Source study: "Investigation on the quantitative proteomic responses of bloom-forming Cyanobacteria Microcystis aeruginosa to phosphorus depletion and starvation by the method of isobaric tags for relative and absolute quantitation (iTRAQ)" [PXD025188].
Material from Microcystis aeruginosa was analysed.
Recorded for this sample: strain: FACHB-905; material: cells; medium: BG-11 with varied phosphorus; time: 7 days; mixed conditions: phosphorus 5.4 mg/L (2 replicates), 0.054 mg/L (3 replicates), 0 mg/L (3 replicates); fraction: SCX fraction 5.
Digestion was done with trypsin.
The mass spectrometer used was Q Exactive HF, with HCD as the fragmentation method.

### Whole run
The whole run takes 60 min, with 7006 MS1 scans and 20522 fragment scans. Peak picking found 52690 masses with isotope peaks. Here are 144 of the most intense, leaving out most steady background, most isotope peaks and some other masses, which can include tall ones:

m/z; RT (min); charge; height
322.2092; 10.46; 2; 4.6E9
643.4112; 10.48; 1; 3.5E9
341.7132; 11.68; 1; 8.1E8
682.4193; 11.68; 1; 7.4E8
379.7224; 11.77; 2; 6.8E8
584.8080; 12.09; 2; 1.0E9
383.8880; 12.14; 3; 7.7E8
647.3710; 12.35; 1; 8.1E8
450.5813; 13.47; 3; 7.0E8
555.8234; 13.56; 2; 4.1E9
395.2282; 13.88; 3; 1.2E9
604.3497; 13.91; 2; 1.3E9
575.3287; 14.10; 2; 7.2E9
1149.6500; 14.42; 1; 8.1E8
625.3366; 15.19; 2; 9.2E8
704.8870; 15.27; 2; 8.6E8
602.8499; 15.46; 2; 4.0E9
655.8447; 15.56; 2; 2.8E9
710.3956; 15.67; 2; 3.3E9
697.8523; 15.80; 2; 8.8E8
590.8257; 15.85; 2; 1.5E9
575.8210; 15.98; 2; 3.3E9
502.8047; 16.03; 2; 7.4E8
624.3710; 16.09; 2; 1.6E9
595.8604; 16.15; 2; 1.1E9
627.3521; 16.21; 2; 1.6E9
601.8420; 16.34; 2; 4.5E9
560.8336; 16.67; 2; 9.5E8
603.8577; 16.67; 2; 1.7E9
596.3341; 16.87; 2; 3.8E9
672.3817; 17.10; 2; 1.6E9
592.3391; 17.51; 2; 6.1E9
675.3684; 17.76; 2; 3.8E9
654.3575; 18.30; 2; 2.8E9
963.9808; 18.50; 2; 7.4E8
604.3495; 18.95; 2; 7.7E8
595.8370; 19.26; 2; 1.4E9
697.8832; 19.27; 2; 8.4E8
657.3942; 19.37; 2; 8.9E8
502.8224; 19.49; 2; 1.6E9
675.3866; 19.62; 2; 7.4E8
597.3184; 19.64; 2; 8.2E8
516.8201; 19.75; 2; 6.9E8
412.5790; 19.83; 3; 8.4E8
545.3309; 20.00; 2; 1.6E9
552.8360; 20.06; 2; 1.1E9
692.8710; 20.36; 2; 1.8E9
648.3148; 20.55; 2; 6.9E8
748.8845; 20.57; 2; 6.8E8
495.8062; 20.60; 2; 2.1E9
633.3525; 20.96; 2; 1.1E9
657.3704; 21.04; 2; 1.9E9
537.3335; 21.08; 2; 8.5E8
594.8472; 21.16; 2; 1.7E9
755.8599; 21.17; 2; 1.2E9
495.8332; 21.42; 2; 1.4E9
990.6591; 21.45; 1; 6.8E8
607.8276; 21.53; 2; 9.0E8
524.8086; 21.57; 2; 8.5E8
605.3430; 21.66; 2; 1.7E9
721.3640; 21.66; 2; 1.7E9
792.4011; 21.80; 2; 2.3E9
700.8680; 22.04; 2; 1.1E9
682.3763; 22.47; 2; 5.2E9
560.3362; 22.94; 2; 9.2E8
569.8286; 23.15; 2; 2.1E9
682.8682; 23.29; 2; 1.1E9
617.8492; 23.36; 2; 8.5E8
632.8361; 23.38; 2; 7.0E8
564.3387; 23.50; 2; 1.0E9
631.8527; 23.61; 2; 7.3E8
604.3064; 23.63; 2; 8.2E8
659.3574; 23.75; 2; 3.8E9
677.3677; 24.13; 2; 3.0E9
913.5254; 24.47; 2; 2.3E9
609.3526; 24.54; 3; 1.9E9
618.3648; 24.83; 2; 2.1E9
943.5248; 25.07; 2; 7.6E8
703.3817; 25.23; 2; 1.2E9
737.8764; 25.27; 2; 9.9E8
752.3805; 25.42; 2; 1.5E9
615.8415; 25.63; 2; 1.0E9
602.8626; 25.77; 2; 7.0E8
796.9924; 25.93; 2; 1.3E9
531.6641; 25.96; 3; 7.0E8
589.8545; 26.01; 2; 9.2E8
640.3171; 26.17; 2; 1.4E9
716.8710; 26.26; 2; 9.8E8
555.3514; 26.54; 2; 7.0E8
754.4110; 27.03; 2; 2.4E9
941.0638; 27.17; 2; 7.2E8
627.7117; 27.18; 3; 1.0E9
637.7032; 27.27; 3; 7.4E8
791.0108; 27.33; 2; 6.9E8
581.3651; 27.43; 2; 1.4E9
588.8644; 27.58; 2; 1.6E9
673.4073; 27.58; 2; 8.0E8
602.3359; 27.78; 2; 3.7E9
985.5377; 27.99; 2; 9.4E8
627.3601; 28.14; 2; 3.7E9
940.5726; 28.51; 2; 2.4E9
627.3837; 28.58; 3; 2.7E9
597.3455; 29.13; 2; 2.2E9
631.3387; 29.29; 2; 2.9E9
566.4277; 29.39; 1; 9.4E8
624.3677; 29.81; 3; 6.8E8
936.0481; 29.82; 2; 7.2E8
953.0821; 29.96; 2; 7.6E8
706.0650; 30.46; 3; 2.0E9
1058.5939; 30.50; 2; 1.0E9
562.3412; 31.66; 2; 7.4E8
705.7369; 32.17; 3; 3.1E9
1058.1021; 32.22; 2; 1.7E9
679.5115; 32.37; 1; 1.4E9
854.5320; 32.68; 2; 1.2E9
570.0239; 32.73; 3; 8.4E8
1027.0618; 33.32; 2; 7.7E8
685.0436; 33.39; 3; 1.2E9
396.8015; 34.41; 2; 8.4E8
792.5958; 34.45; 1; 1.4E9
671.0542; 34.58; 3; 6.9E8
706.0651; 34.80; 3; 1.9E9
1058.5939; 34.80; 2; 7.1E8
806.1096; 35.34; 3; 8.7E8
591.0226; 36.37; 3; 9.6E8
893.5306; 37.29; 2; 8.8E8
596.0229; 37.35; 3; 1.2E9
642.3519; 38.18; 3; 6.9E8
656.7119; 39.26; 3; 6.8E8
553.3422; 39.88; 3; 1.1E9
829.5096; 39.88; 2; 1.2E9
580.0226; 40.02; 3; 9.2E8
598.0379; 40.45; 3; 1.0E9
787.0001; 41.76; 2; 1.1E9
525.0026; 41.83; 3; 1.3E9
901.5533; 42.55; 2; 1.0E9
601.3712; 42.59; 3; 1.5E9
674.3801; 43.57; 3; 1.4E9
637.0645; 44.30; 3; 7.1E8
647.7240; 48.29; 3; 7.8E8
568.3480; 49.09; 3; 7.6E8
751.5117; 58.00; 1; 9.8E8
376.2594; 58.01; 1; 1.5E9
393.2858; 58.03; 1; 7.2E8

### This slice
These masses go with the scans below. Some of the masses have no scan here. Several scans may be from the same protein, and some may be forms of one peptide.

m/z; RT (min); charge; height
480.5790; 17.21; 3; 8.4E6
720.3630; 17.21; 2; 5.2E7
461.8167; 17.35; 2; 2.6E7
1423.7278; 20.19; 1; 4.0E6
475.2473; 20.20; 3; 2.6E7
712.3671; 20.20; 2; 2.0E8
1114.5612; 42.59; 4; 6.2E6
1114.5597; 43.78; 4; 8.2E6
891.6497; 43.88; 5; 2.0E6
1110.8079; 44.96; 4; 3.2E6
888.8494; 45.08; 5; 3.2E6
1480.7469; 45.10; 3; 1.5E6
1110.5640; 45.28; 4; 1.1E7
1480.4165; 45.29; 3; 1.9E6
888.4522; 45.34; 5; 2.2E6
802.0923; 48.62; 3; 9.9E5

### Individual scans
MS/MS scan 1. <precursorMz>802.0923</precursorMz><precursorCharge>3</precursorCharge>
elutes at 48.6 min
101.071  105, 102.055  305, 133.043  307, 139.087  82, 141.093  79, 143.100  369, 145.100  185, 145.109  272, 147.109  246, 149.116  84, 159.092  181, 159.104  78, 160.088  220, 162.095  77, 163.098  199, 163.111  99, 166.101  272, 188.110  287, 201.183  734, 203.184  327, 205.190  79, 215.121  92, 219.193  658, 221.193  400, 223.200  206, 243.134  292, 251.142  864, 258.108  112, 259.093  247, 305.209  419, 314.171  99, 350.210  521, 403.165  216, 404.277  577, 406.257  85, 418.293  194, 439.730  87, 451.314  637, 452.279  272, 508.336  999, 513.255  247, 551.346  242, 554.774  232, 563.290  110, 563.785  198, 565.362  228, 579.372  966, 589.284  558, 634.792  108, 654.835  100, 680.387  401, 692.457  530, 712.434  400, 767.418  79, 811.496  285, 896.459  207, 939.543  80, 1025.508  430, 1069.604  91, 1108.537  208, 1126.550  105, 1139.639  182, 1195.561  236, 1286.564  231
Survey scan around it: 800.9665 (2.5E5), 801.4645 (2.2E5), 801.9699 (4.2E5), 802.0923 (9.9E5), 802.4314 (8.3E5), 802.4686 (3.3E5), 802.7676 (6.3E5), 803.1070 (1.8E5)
Ranking:
1. (itraq8)-VFESEETC(cam)LEAILAGK(itraq8) - 90%
Protein: Dihydroxy-acid dehydratase (ilvD, B0JJP7)
Explained peaks:
ion	m/z
imm E	102.06
imm C(cam)	133.04
tag ion	305.21
internal LEA	314.17
internal C(cam)LE	403.17
b1	404.28
y1	451.31
y2	508.34
b2	551.35
y3	579.37
b3	680.39
y4	692.46
b4	767.42
b5	896.46
b6	1025.51
b7-H2O	1108.54
b7	1126.55
b8	1286.56

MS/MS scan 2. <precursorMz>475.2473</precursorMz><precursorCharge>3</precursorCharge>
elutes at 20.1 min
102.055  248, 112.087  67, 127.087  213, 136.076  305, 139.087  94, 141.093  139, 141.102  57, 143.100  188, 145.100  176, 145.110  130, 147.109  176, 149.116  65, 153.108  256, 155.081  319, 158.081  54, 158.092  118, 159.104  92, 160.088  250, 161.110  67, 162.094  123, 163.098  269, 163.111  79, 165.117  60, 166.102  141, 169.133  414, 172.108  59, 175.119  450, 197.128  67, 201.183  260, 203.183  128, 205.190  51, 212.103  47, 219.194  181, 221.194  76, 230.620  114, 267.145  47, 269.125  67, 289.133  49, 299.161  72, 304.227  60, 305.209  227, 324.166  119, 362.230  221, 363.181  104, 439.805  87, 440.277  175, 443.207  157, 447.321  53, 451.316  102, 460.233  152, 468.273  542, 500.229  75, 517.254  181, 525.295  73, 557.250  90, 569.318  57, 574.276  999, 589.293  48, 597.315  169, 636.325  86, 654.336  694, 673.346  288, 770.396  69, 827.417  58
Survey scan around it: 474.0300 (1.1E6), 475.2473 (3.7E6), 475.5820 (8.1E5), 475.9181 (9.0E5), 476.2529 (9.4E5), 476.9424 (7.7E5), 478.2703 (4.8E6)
Ranking:
1. (itraq8)-YEGPVGGPGMR - 99%
Protein: Dihydroxy-acid dehydratase (ilvD, B0JJP7)
Explained peaks:
ion	m/z
imm E	102.06
imm R-NH3	112.09
internal GP-CO	127.09
imm Y	136.08
internal GP	155.08
y1-NH3	158.09
internal PV-CO	169.13
y1	175.12
internal PV	197.13
internal GGP	212.10
y4 2+	230.62
internal GGPG	269.13
y2-NH3	289.13
y3	363.18
a1	440.28
y4-NH3	443.21
y4	460.23
b1	468.27
y5-NH3	500.23
y5	517.25
y6-NH3	557.25
a2	569.32
y6	574.28
b2	597.32
b3-H2O	636.33
b3	654.34
y7	673.35
y8	770.40
y9	827.42

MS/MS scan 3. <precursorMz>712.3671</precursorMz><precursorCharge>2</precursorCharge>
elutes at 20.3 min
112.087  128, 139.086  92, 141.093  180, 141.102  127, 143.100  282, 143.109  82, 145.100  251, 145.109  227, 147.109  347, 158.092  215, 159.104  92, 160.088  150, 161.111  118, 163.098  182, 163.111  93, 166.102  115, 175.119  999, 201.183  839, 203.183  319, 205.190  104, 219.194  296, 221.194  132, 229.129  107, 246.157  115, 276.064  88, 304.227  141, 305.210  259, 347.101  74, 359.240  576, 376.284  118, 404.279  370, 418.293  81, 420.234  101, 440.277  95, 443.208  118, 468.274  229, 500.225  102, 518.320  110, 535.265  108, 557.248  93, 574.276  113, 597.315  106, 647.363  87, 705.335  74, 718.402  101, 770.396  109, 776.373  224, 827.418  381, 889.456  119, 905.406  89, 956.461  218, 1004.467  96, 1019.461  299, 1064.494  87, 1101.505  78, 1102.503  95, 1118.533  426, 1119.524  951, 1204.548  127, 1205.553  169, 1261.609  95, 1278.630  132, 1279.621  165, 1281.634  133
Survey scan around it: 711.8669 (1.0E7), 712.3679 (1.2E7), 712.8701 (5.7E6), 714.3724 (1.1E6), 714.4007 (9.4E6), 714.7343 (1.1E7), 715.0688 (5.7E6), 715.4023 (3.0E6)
Same neutral mass as scan 2, at another charge and at about the same time. Recurring here: that scan's b1, b2, y1, y6, y8 and y9.
Ranking:
1. (itraq8)-YEGPVGGPGMR - 99%
Protein: Dihydroxy-acid dehydratase (ilvD, B0JJP7)
Explained peaks:
ion	m/z
imm R-NH3	112.09
y1-NH3	158.09
y1	175.12
tag ion	305.21
a1	440.28
y4-NH3	443.21
b1	468.27
y5-NH3	500.23
y6-NH3	557.25
y6	574.28
b2	597.32
y8	770.40
y9	827.42
y10	956.46

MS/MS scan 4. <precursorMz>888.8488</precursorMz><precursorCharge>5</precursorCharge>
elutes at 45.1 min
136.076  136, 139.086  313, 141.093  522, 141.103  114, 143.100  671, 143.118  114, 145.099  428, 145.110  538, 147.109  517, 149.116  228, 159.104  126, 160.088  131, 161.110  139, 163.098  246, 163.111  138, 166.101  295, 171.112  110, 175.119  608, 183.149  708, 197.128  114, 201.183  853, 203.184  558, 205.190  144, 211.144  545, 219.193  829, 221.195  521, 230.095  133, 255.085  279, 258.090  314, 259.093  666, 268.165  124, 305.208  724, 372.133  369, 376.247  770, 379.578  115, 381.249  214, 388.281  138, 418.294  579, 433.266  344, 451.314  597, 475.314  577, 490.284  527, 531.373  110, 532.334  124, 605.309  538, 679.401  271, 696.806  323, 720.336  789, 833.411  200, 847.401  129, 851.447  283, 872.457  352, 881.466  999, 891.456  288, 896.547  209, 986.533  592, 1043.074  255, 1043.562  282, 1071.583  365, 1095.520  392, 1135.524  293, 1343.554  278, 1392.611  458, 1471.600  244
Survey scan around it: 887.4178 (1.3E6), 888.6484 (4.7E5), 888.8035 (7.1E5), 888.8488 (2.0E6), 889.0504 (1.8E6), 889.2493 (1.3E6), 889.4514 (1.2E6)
Ranking:
1. (itraq8)-AVGFGDEDFSK(itraq8)PIIGIANGFSTITPC(cam)NMGIN(deam)DLAMR with an M+2 precursor - 90%
Protein: Dihydroxy-acid dehydratase (ilvD, B0JJP7)
Explained peaks:
ion	m/z
y1	175.12
internal PC(cam)N	372.13
b1	376.25
internal PIIG	381.25
b2	475.31
y4	490.28
b3	532.33
y5	605.31
b4	679.40
y12 2+	696.81
y6	720.34
y7	833.41
b6	851.45
b11-H2O 2+	872.46
b11 2+	881.47
b13 2+	986.53
b14 2+	1043.07
b15 2+	1071.58
b8	1095.52
y10	1135.52
y12	1392.61

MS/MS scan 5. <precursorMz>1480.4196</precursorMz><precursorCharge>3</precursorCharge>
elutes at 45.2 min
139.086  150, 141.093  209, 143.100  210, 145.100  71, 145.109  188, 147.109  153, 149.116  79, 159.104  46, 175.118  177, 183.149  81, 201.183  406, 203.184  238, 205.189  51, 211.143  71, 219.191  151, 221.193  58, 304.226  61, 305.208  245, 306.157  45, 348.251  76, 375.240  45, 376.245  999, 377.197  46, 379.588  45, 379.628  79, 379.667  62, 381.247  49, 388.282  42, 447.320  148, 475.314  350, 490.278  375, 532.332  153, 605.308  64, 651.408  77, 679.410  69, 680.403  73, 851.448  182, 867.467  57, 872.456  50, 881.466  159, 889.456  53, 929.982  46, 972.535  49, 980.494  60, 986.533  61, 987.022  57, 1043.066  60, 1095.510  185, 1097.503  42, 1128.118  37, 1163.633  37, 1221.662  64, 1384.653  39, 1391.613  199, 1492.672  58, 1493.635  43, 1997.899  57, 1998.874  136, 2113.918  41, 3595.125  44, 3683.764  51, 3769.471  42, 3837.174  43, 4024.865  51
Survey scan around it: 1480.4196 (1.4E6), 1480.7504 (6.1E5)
Ranking:
1. (itraq8)-AVGFGDEDFSK(itraq8)PIIGIANGFSTITPC(cam)NMGINDLAMR with an M+2 precursor - 55%
2. (itraq8)-AVGFGDEDFSK(itraq8)PIIGIAN(deam)GFSTITPC(cam)NMGINDLAMR with an M+1 precursor - 40%
The extra dalton could be deamidation or an isotope peak.
Protein: Dihydroxy-acid dehydratase (ilvD, B0JJP7)
Explained peaks for the leading candidate:
ion	m/z
y1	175.12
internal PI-CO	183.15
internal PI	211.14
tag ion	305.21
y2	306.16
a1	348.25
b1	376.25
y3	377.20
internal PIIG	381.25
a2	447.32
b2	475.31
y4	490.28
b3	532.33
y5	605.31
a4	651.41
b4	679.41
b6	851.45
b11-H2O 2+	872.46
b11 2+	881.47
y8	889.46
b12 2+	929.98
b7	980.49
b13 2+	986.53
b14 2+	1043.07
b8	1095.51
b16 2+	1128.12
b17 2+	1163.63
y12	1391.61
y13	1492.67
y18	1997.90
y31-H2O	3683.76

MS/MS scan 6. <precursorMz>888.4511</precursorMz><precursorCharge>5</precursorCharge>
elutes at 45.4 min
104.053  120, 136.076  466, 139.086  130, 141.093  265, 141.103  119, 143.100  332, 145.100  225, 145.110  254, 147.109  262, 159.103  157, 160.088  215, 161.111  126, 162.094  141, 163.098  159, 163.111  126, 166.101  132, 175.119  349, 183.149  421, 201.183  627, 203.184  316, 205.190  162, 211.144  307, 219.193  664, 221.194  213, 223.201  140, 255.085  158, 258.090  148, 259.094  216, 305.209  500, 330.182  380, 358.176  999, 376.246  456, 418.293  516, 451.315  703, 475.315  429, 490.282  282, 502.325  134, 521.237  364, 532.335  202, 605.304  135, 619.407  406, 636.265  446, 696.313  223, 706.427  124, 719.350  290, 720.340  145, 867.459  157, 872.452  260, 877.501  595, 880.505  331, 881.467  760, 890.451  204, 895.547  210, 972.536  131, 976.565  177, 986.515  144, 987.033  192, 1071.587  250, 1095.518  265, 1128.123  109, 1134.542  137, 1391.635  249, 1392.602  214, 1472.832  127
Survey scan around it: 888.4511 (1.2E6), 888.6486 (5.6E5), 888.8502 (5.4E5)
Ranking:
1. (itraq8)-AVGFGDEDFSK(itraq8)PIIGIAN(deam)GFSTITPC(cam)NMGINDLAMR - 70%
2. (itraq8)-AVGFGDEDFSK(itraq8)PIIGIANGFSTITPC(cam)NMGINDLAMR with an M+1 precursor - 15%
The extra dalton could be deamidation or an isotope peak.
Protein: Dihydroxy-acid dehydratase (ilvD, B0JJP7)
Explained peaks for the leading candidate:
ion	m/z
imm M	104.05
y1	175.12
tag ion	305.21
b1	376.25
b2	475.32
y4	490.28
b3	532.34
y5	605.30
y12 2+	696.31
y6	719.35
b11-H2O 2+	872.45
b11 2+	881.47
b15 2+	1071.59
b8	1095.52
b16 2+	1128.12
y10	1134.54
y12	1391.64

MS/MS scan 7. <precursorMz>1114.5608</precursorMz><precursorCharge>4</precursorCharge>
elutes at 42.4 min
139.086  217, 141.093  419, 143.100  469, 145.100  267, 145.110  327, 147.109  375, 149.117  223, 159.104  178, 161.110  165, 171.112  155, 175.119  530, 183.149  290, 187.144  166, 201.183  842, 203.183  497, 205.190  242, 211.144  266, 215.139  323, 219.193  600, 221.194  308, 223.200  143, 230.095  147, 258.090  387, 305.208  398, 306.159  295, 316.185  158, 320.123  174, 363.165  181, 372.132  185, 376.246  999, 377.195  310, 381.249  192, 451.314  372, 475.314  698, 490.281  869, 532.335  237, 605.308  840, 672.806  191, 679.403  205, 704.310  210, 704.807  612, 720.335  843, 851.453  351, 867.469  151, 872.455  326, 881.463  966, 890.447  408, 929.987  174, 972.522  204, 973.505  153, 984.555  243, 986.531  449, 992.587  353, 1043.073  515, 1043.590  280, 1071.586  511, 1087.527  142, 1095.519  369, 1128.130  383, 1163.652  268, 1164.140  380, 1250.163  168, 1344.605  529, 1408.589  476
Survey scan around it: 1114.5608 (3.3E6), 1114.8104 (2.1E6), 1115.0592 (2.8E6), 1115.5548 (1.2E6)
Ranking:
1. (itraq8)-AVGFGDEDFSK(itraq8)PIIGIANGFSTITPC(cam)NM(ox)GIN(deam)DLAMR with an M+1 precursor - 60%
2. (itraq8)-AVGFGDEDFSK(itraq8)PIIGIAN(deam)GFSTITPC(cam)NM(ox)GIN(deam)DLAMR - 25%
The extra dalton could be deamidation or an isotope peak.
Protein: Dihydroxy-acid dehydratase (ilvD, B0JJP7)
Explained peaks for the leading candidate:
ion	m/z
internal IG	171.11
y1	175.12
internal PI-CO	183.15
internal TI-CO	187.14
internal PI	211.14
internal TI	215.14
internal PC(cam)-CO	230.10
internal PC(cam)	258.09
y2	306.16
internal TIT	316.19
internal FGD	320.12
internal PC(cam)N	372.13
b1	376.25
y3	377.20
internal PIIG	381.25
b2	475.31
y4	490.28
b3	532.34
y5	605.31
y12-CH4SO 2+	672.81
b4	679.40
y12 2+	704.81
y6	720.34
b6	851.45
b11-H2O 2+	872.46
b11 2+	881.46
y8	890.45
b12 2+	929.99
b13 2+	986.53
b14 2+	1043.07
b15 2+	1071.59
b8	1095.52
b16 2+	1128.13
b17 2+	1163.65
y12-CH4SO	1344.61
y12	1408.59

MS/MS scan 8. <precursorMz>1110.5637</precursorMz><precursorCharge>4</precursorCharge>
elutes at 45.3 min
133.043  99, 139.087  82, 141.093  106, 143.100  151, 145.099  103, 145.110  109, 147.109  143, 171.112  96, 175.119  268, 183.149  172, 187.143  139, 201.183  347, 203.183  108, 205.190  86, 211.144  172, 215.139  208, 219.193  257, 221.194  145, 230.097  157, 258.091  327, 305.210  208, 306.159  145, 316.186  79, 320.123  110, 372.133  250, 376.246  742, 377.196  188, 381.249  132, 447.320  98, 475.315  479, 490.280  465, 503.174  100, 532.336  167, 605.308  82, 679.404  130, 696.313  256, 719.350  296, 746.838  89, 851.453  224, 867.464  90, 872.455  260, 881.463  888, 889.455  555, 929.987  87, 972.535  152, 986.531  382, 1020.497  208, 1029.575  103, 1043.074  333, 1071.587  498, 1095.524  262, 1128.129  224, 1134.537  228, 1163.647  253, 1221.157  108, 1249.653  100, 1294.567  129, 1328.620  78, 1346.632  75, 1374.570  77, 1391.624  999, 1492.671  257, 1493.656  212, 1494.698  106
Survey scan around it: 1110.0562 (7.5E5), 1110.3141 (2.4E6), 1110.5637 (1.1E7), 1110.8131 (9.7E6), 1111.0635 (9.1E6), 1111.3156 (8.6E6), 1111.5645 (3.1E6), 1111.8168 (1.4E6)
Ranking:
1. (itraq8)-AVGFGDEDFSK(itraq8)PIIGIAN(deam)GFSTITPC(cam)NMGINDLAMR with an M+1 precursor - 85%
2. (itraq8)-AVGFGDEDFSK(itraq8)PIIGIANGFSTITPC(cam)NMGINDLAMR with an M+2 precursor - 5%
The extra dalton could be deamidation or an isotope peak.
Protein: Dihydroxy-acid dehydratase (ilvD, B0JJP7)
Explained peaks for the leading candidate:
ion	m/z
imm C(cam)	133.04
internal IG	171.11
y1	175.12
internal PI-CO	183.15
internal TI-CO	187.14
internal PI	211.14
internal TI	215.14
internal PC(cam)-CO	230.10
internal PC(cam)	258.09
tag ion	305.21
y2	306.16
internal TIT	316.19
internal FGD	320.12
internal PC(cam)N	372.13
b1	376.25
y3	377.20
internal PIIG	381.25
a2	447.32
b2	475.32
y4	490.28
internal PC(cam)NM	503.17
b3	532.34
y5	605.31
b4	679.40
y12 2+	696.31
y6	719.35
y13 2+	746.84
b6	851.45
b11-H2O 2+	872.46
b11 2+	881.46
y8	889.46
b12 2+	929.99
b13 2+	986.53
y9	1020.50
b14 2+	1043.07
b15 2+	1071.59
b8	1095.52
b16 2+	1128.13
y10	1134.54
b17 2+	1163.65
b18 2+	1221.16
y11	1294.57
y12	1391.62
y13	1492.67

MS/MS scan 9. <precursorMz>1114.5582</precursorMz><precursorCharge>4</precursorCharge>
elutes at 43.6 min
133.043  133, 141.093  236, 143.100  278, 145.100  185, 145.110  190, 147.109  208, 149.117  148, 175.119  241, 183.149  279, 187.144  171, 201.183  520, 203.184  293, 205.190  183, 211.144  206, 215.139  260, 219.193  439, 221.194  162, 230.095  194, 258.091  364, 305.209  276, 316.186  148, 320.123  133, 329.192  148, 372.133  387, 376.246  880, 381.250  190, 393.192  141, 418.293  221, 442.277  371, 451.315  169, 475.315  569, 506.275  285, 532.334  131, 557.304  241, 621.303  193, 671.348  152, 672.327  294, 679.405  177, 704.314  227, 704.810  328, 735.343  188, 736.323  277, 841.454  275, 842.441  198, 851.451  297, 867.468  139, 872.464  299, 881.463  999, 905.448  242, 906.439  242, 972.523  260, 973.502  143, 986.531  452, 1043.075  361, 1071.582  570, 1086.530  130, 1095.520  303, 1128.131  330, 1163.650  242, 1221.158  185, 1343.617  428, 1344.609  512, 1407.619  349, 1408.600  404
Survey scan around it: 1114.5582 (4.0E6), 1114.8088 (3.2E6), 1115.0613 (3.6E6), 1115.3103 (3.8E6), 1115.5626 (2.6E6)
Ranking:
1. (itraq8)-AVGFGDEDFSK(itraq8)PIIGIAN(deam)GFSTITPC(cam)NMGINDLAM(ox)R with an M+1 precursor - 45%
2. (itraq8)-AVGFGDEDFSK(itraq8)PIIGIAN(deam)GFSTITPC(cam)N(deam)MGINDLAM(ox)R - 25%
3. (itraq8)-AVGFGDEDFSK(itraq8)PIIGIAN(deam)GFSTITPC(cam)NMGIN(deam)DLAM(ox)R - 15%
Protein: Dihydroxy-acid dehydratase (ilvD, B0JJP7)
Explained peaks for the leading candidate:
ion	m/z
imm C(cam)	133.04
y1	175.12
internal PI-CO	183.15
internal TI-CO	187.14
internal PI	211.14
internal TI	215.14
internal PC(cam)-CO	230.10
internal PC(cam)	258.09
tag ion	305.21
internal TIT	316.19
internal FGD	320.12
y3-CH4SO	329.19
internal PC(cam)N	372.13
b1	376.25
internal PIIG	381.25
y3	393.19
y4-CH4SO	442.28
b2	475.32
y4	506.28
b3	532.33
y5-CH4SO	557.30
y5	621.30
y6-CH4SO	671.35
b4	679.41
y12 2+	704.31
y12 2+ 13C	704.81
y6	735.34
y8-CH4SO	841.45
b6	851.45
b11-H2O 2+	872.46
b11 2+	881.46
y8	905.45
b13 2+	986.53
b14 2+	1043.08
b15 2+	1071.58
y10-CH4SO	1086.53
b8	1095.52
b16 2+	1128.13
b17 2+	1163.65
b18 2+	1221.16
y12-CH4SO	1343.62
y12-CH4SO 13C	1344.61
y12	1407.62

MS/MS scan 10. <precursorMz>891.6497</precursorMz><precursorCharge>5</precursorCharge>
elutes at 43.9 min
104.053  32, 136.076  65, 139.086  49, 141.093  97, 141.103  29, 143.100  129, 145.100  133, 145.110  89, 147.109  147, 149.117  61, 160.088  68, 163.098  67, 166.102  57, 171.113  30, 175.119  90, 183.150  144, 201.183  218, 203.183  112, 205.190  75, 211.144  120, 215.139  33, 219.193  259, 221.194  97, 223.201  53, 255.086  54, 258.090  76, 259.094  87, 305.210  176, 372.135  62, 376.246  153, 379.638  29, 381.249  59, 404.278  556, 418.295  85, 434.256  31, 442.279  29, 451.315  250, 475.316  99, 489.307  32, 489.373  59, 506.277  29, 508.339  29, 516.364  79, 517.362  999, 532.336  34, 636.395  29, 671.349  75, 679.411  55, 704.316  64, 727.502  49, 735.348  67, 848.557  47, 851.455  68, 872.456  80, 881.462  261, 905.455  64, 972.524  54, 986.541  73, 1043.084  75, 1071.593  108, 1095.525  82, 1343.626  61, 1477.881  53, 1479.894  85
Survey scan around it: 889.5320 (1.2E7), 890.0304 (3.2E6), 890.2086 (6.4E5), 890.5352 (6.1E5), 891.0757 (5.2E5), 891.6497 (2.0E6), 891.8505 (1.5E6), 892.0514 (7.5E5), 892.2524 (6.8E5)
Ranking:
1. (itraq8)-AVGFGDEDFSK(itraq8)PIIGIAN(deam)GFSTITPC(cam)NMGINDLAM(ox)R - 75%
2. (itraq8)-AVGFGDEDFSK(itraq8)PIIGIANGFSTITPC(cam)NMGINDLAM(ox)R with an M+1 precursor - 15%
The extra dalton could be deamidation or an isotope peak.
Protein: Dihydroxy-acid dehydratase (ilvD, B0JJP7)
Explained peaks for the leading candidate:
ion	m/z
imm M	104.05
y1	175.12
internal PC(cam)N	372.14
b1	376.25
internal PIIG	381.25
y4-CH4SO	442.28
b2	475.32
y4	506.28
b3	532.34
y6-CH4SO	671.35
b4	679.41
y12 2+	704.32
y6	735.35
b6	851.46
b11-H2O 2+	872.46
b11 2+	881.46
y8	905.46
b13 2+	986.54
b14 2+	1043.08
b15 2+	1071.59
b8	1095.53
y12-CH4SO	1343.63

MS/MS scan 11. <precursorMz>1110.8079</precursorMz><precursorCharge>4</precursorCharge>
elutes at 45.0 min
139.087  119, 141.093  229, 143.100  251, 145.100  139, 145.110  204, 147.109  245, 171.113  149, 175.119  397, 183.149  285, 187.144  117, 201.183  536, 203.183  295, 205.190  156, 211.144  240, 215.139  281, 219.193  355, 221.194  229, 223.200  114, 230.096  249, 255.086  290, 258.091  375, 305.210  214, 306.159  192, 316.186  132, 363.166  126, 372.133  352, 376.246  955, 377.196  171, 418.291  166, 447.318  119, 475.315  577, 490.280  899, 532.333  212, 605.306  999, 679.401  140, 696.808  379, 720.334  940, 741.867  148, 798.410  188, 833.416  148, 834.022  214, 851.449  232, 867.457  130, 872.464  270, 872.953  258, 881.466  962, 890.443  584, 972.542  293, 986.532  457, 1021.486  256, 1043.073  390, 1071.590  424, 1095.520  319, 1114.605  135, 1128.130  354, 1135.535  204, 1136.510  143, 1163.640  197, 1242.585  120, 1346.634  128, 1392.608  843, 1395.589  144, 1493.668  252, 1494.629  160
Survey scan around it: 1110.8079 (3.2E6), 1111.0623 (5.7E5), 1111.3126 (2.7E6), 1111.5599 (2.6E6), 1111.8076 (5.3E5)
Ranking:
1. (itraq8)-AVGFGDEDFSK(itraq8)PIIGIANGFSTITPC(cam)NMGIN(deam)DLAMR with an M+2 precursor - 90%
Protein: Dihydroxy-acid dehydratase (ilvD, B0JJP7)
Explained peaks:
ion	m/z
internal IG	171.11
y1	175.12
internal PI-CO	183.15
internal TI-CO	187.14
internal PI	211.14
internal TI	215.14
internal PC(cam)-CO	230.10
internal PC(cam)	258.09
tag ion	305.21
y2	306.16
internal TIT	316.19
internal PC(cam)N	372.13
b1	376.25
y3	377.20
a2	447.32
b2	475.32
y4	490.28
b3	532.33
y5	605.31
b4	679.40
y12 2+	696.81
y6	720.33
y7	833.42
b6	851.45
b11-H2O 2+	872.46
b11-NH3 2+	872.95
b11 2+	881.47
y8	890.44
b13 2+	986.53
y9	1021.49
b14 2+	1043.07
b15 2+	1071.59
b8	1095.52
b16 2+	1128.13
y10	1135.54
b17 2+	1163.64
b9	1242.59
y12	1392.61
y13	1493.67

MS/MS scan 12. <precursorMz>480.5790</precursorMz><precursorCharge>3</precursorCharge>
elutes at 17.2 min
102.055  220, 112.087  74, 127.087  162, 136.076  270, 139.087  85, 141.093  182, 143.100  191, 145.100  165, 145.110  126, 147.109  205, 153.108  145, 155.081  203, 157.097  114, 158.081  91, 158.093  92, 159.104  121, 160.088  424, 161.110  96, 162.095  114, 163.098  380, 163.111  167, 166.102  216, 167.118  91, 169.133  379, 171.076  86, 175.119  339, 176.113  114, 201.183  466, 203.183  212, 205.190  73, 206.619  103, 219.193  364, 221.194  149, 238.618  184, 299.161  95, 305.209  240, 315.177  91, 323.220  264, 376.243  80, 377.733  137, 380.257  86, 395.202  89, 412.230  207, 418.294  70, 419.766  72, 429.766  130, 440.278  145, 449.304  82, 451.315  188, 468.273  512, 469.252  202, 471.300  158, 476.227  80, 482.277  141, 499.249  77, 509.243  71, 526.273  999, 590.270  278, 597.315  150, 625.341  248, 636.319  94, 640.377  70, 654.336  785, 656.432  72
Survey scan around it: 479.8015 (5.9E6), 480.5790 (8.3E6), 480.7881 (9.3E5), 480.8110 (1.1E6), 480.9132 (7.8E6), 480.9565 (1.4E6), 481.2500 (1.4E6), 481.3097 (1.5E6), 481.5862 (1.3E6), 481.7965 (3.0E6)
Compared with scan 2, this peptide measures about 16.00 Da heavier. Shared peaks include scan 2's b1, b2, b3 and y1. Moved by the same mass, divided by the ion's charge: scan 2's y4 to 476.23, y4 2+ to 238.62, y6 to 590.27.
Ranking:
1. (itraq8)-YEGPVGGPGM(ox)R - 95%
Protein: Dihydroxy-acid dehydratase (ilvD, B0JJP7)
Explained peaks:
ion	m/z
imm E	102.06
imm R-NH3	112.09
imm Y	136.08
y1-NH3	158.09
y1	175.12
y4-CH4SO 2+	206.62
y4 2+	238.62
y3-CH4SO	315.18
y4-CH4SO	412.23
a1	440.28
b1	468.27
y5-CH4SO	469.25
y4	476.23
y6-CH4SO	526.27
y6	590.27
b2	597.32
y7-CH4SO	625.34
b3-H2O	636.32
b3	654.34

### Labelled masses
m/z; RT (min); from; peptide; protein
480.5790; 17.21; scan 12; (itraq8)-YEGPVGGPGM(ox)R; ilvD
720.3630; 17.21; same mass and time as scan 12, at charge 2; (itraq8)-YEGPVGGPGM(ox)R; ilvD
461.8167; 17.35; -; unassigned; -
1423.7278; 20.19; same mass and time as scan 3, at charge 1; (itraq8)-YEGPVGGPGMR; ilvD
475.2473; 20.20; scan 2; (itraq8)-YEGPVGGPGMR; ilvD
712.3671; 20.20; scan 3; (itraq8)-YEGPVGGPGMR; ilvD
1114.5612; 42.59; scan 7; (itraq8)-AVGFGDEDFSK(itraq8)PIIGIANGFSTITPC(cam)NM(ox)GIN(deam)DLAMR with an M+1 precursor (uncertain); ilvD
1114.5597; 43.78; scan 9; (itraq8)-AVGFGDEDFSK(itraq8)PIIGIAN(deam)GFSTITPC(cam)NMGINDLAM(ox)R with an M+1 precursor (modification uncertain); ilvD
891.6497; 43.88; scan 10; (itraq8)-AVGFGDEDFSK(itraq8)PIIGIAN(deam)GFSTITPC(cam)NMGINDLAM(ox)R (uncertain); ilvD
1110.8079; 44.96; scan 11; (itraq8)-AVGFGDEDFSK(itraq8)PIIGIANGFSTITPC(cam)NMGIN(deam)DLAMR with an M+2 precursor; ilvD
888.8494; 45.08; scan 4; (itraq8)-AVGFGDEDFSK(itraq8)PIIGIANGFSTITPC(cam)NMGIN(deam)DLAMR with an M+2 precursor; ilvD
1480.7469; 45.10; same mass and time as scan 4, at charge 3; (itraq8)-AVGFGDEDFSK(itraq8)PIIGIANGFSTITPC(cam)NMGIN(deam)DLAMR with an M+2 precursor; ilvD
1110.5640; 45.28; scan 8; (itraq8)-AVGFGDEDFSK(itraq8)PIIGIAN(deam)GFSTITPC(cam)NMGINDLAMR with an M+1 precursor; ilvD
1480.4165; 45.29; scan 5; (itraq8)-AVGFGDEDFSK(itraq8)PIIGIANGFSTITPC(cam)NMGINDLAMR with an M+2 precursor (uncertain); ilvD
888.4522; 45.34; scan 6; (itraq8)-AVGFGDEDFSK(itraq8)PIIGIAN(deam)GFSTITPC(cam)NMGINDLAMR (uncertain); ilvD
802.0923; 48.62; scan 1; (itraq8)-VFESEETC(cam)LEAILAGK(itraq8); ilvD

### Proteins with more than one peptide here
- Scans 1, 2, 3, 4, 5, 6, 7, 8, 9, 10, 11 and 12: 3 peptides of Dihydroxy-acid dehydratase (ilvD, B0JJP7). These scans cover residues 25-60, 410-425 and 436-446 of its 561 residues.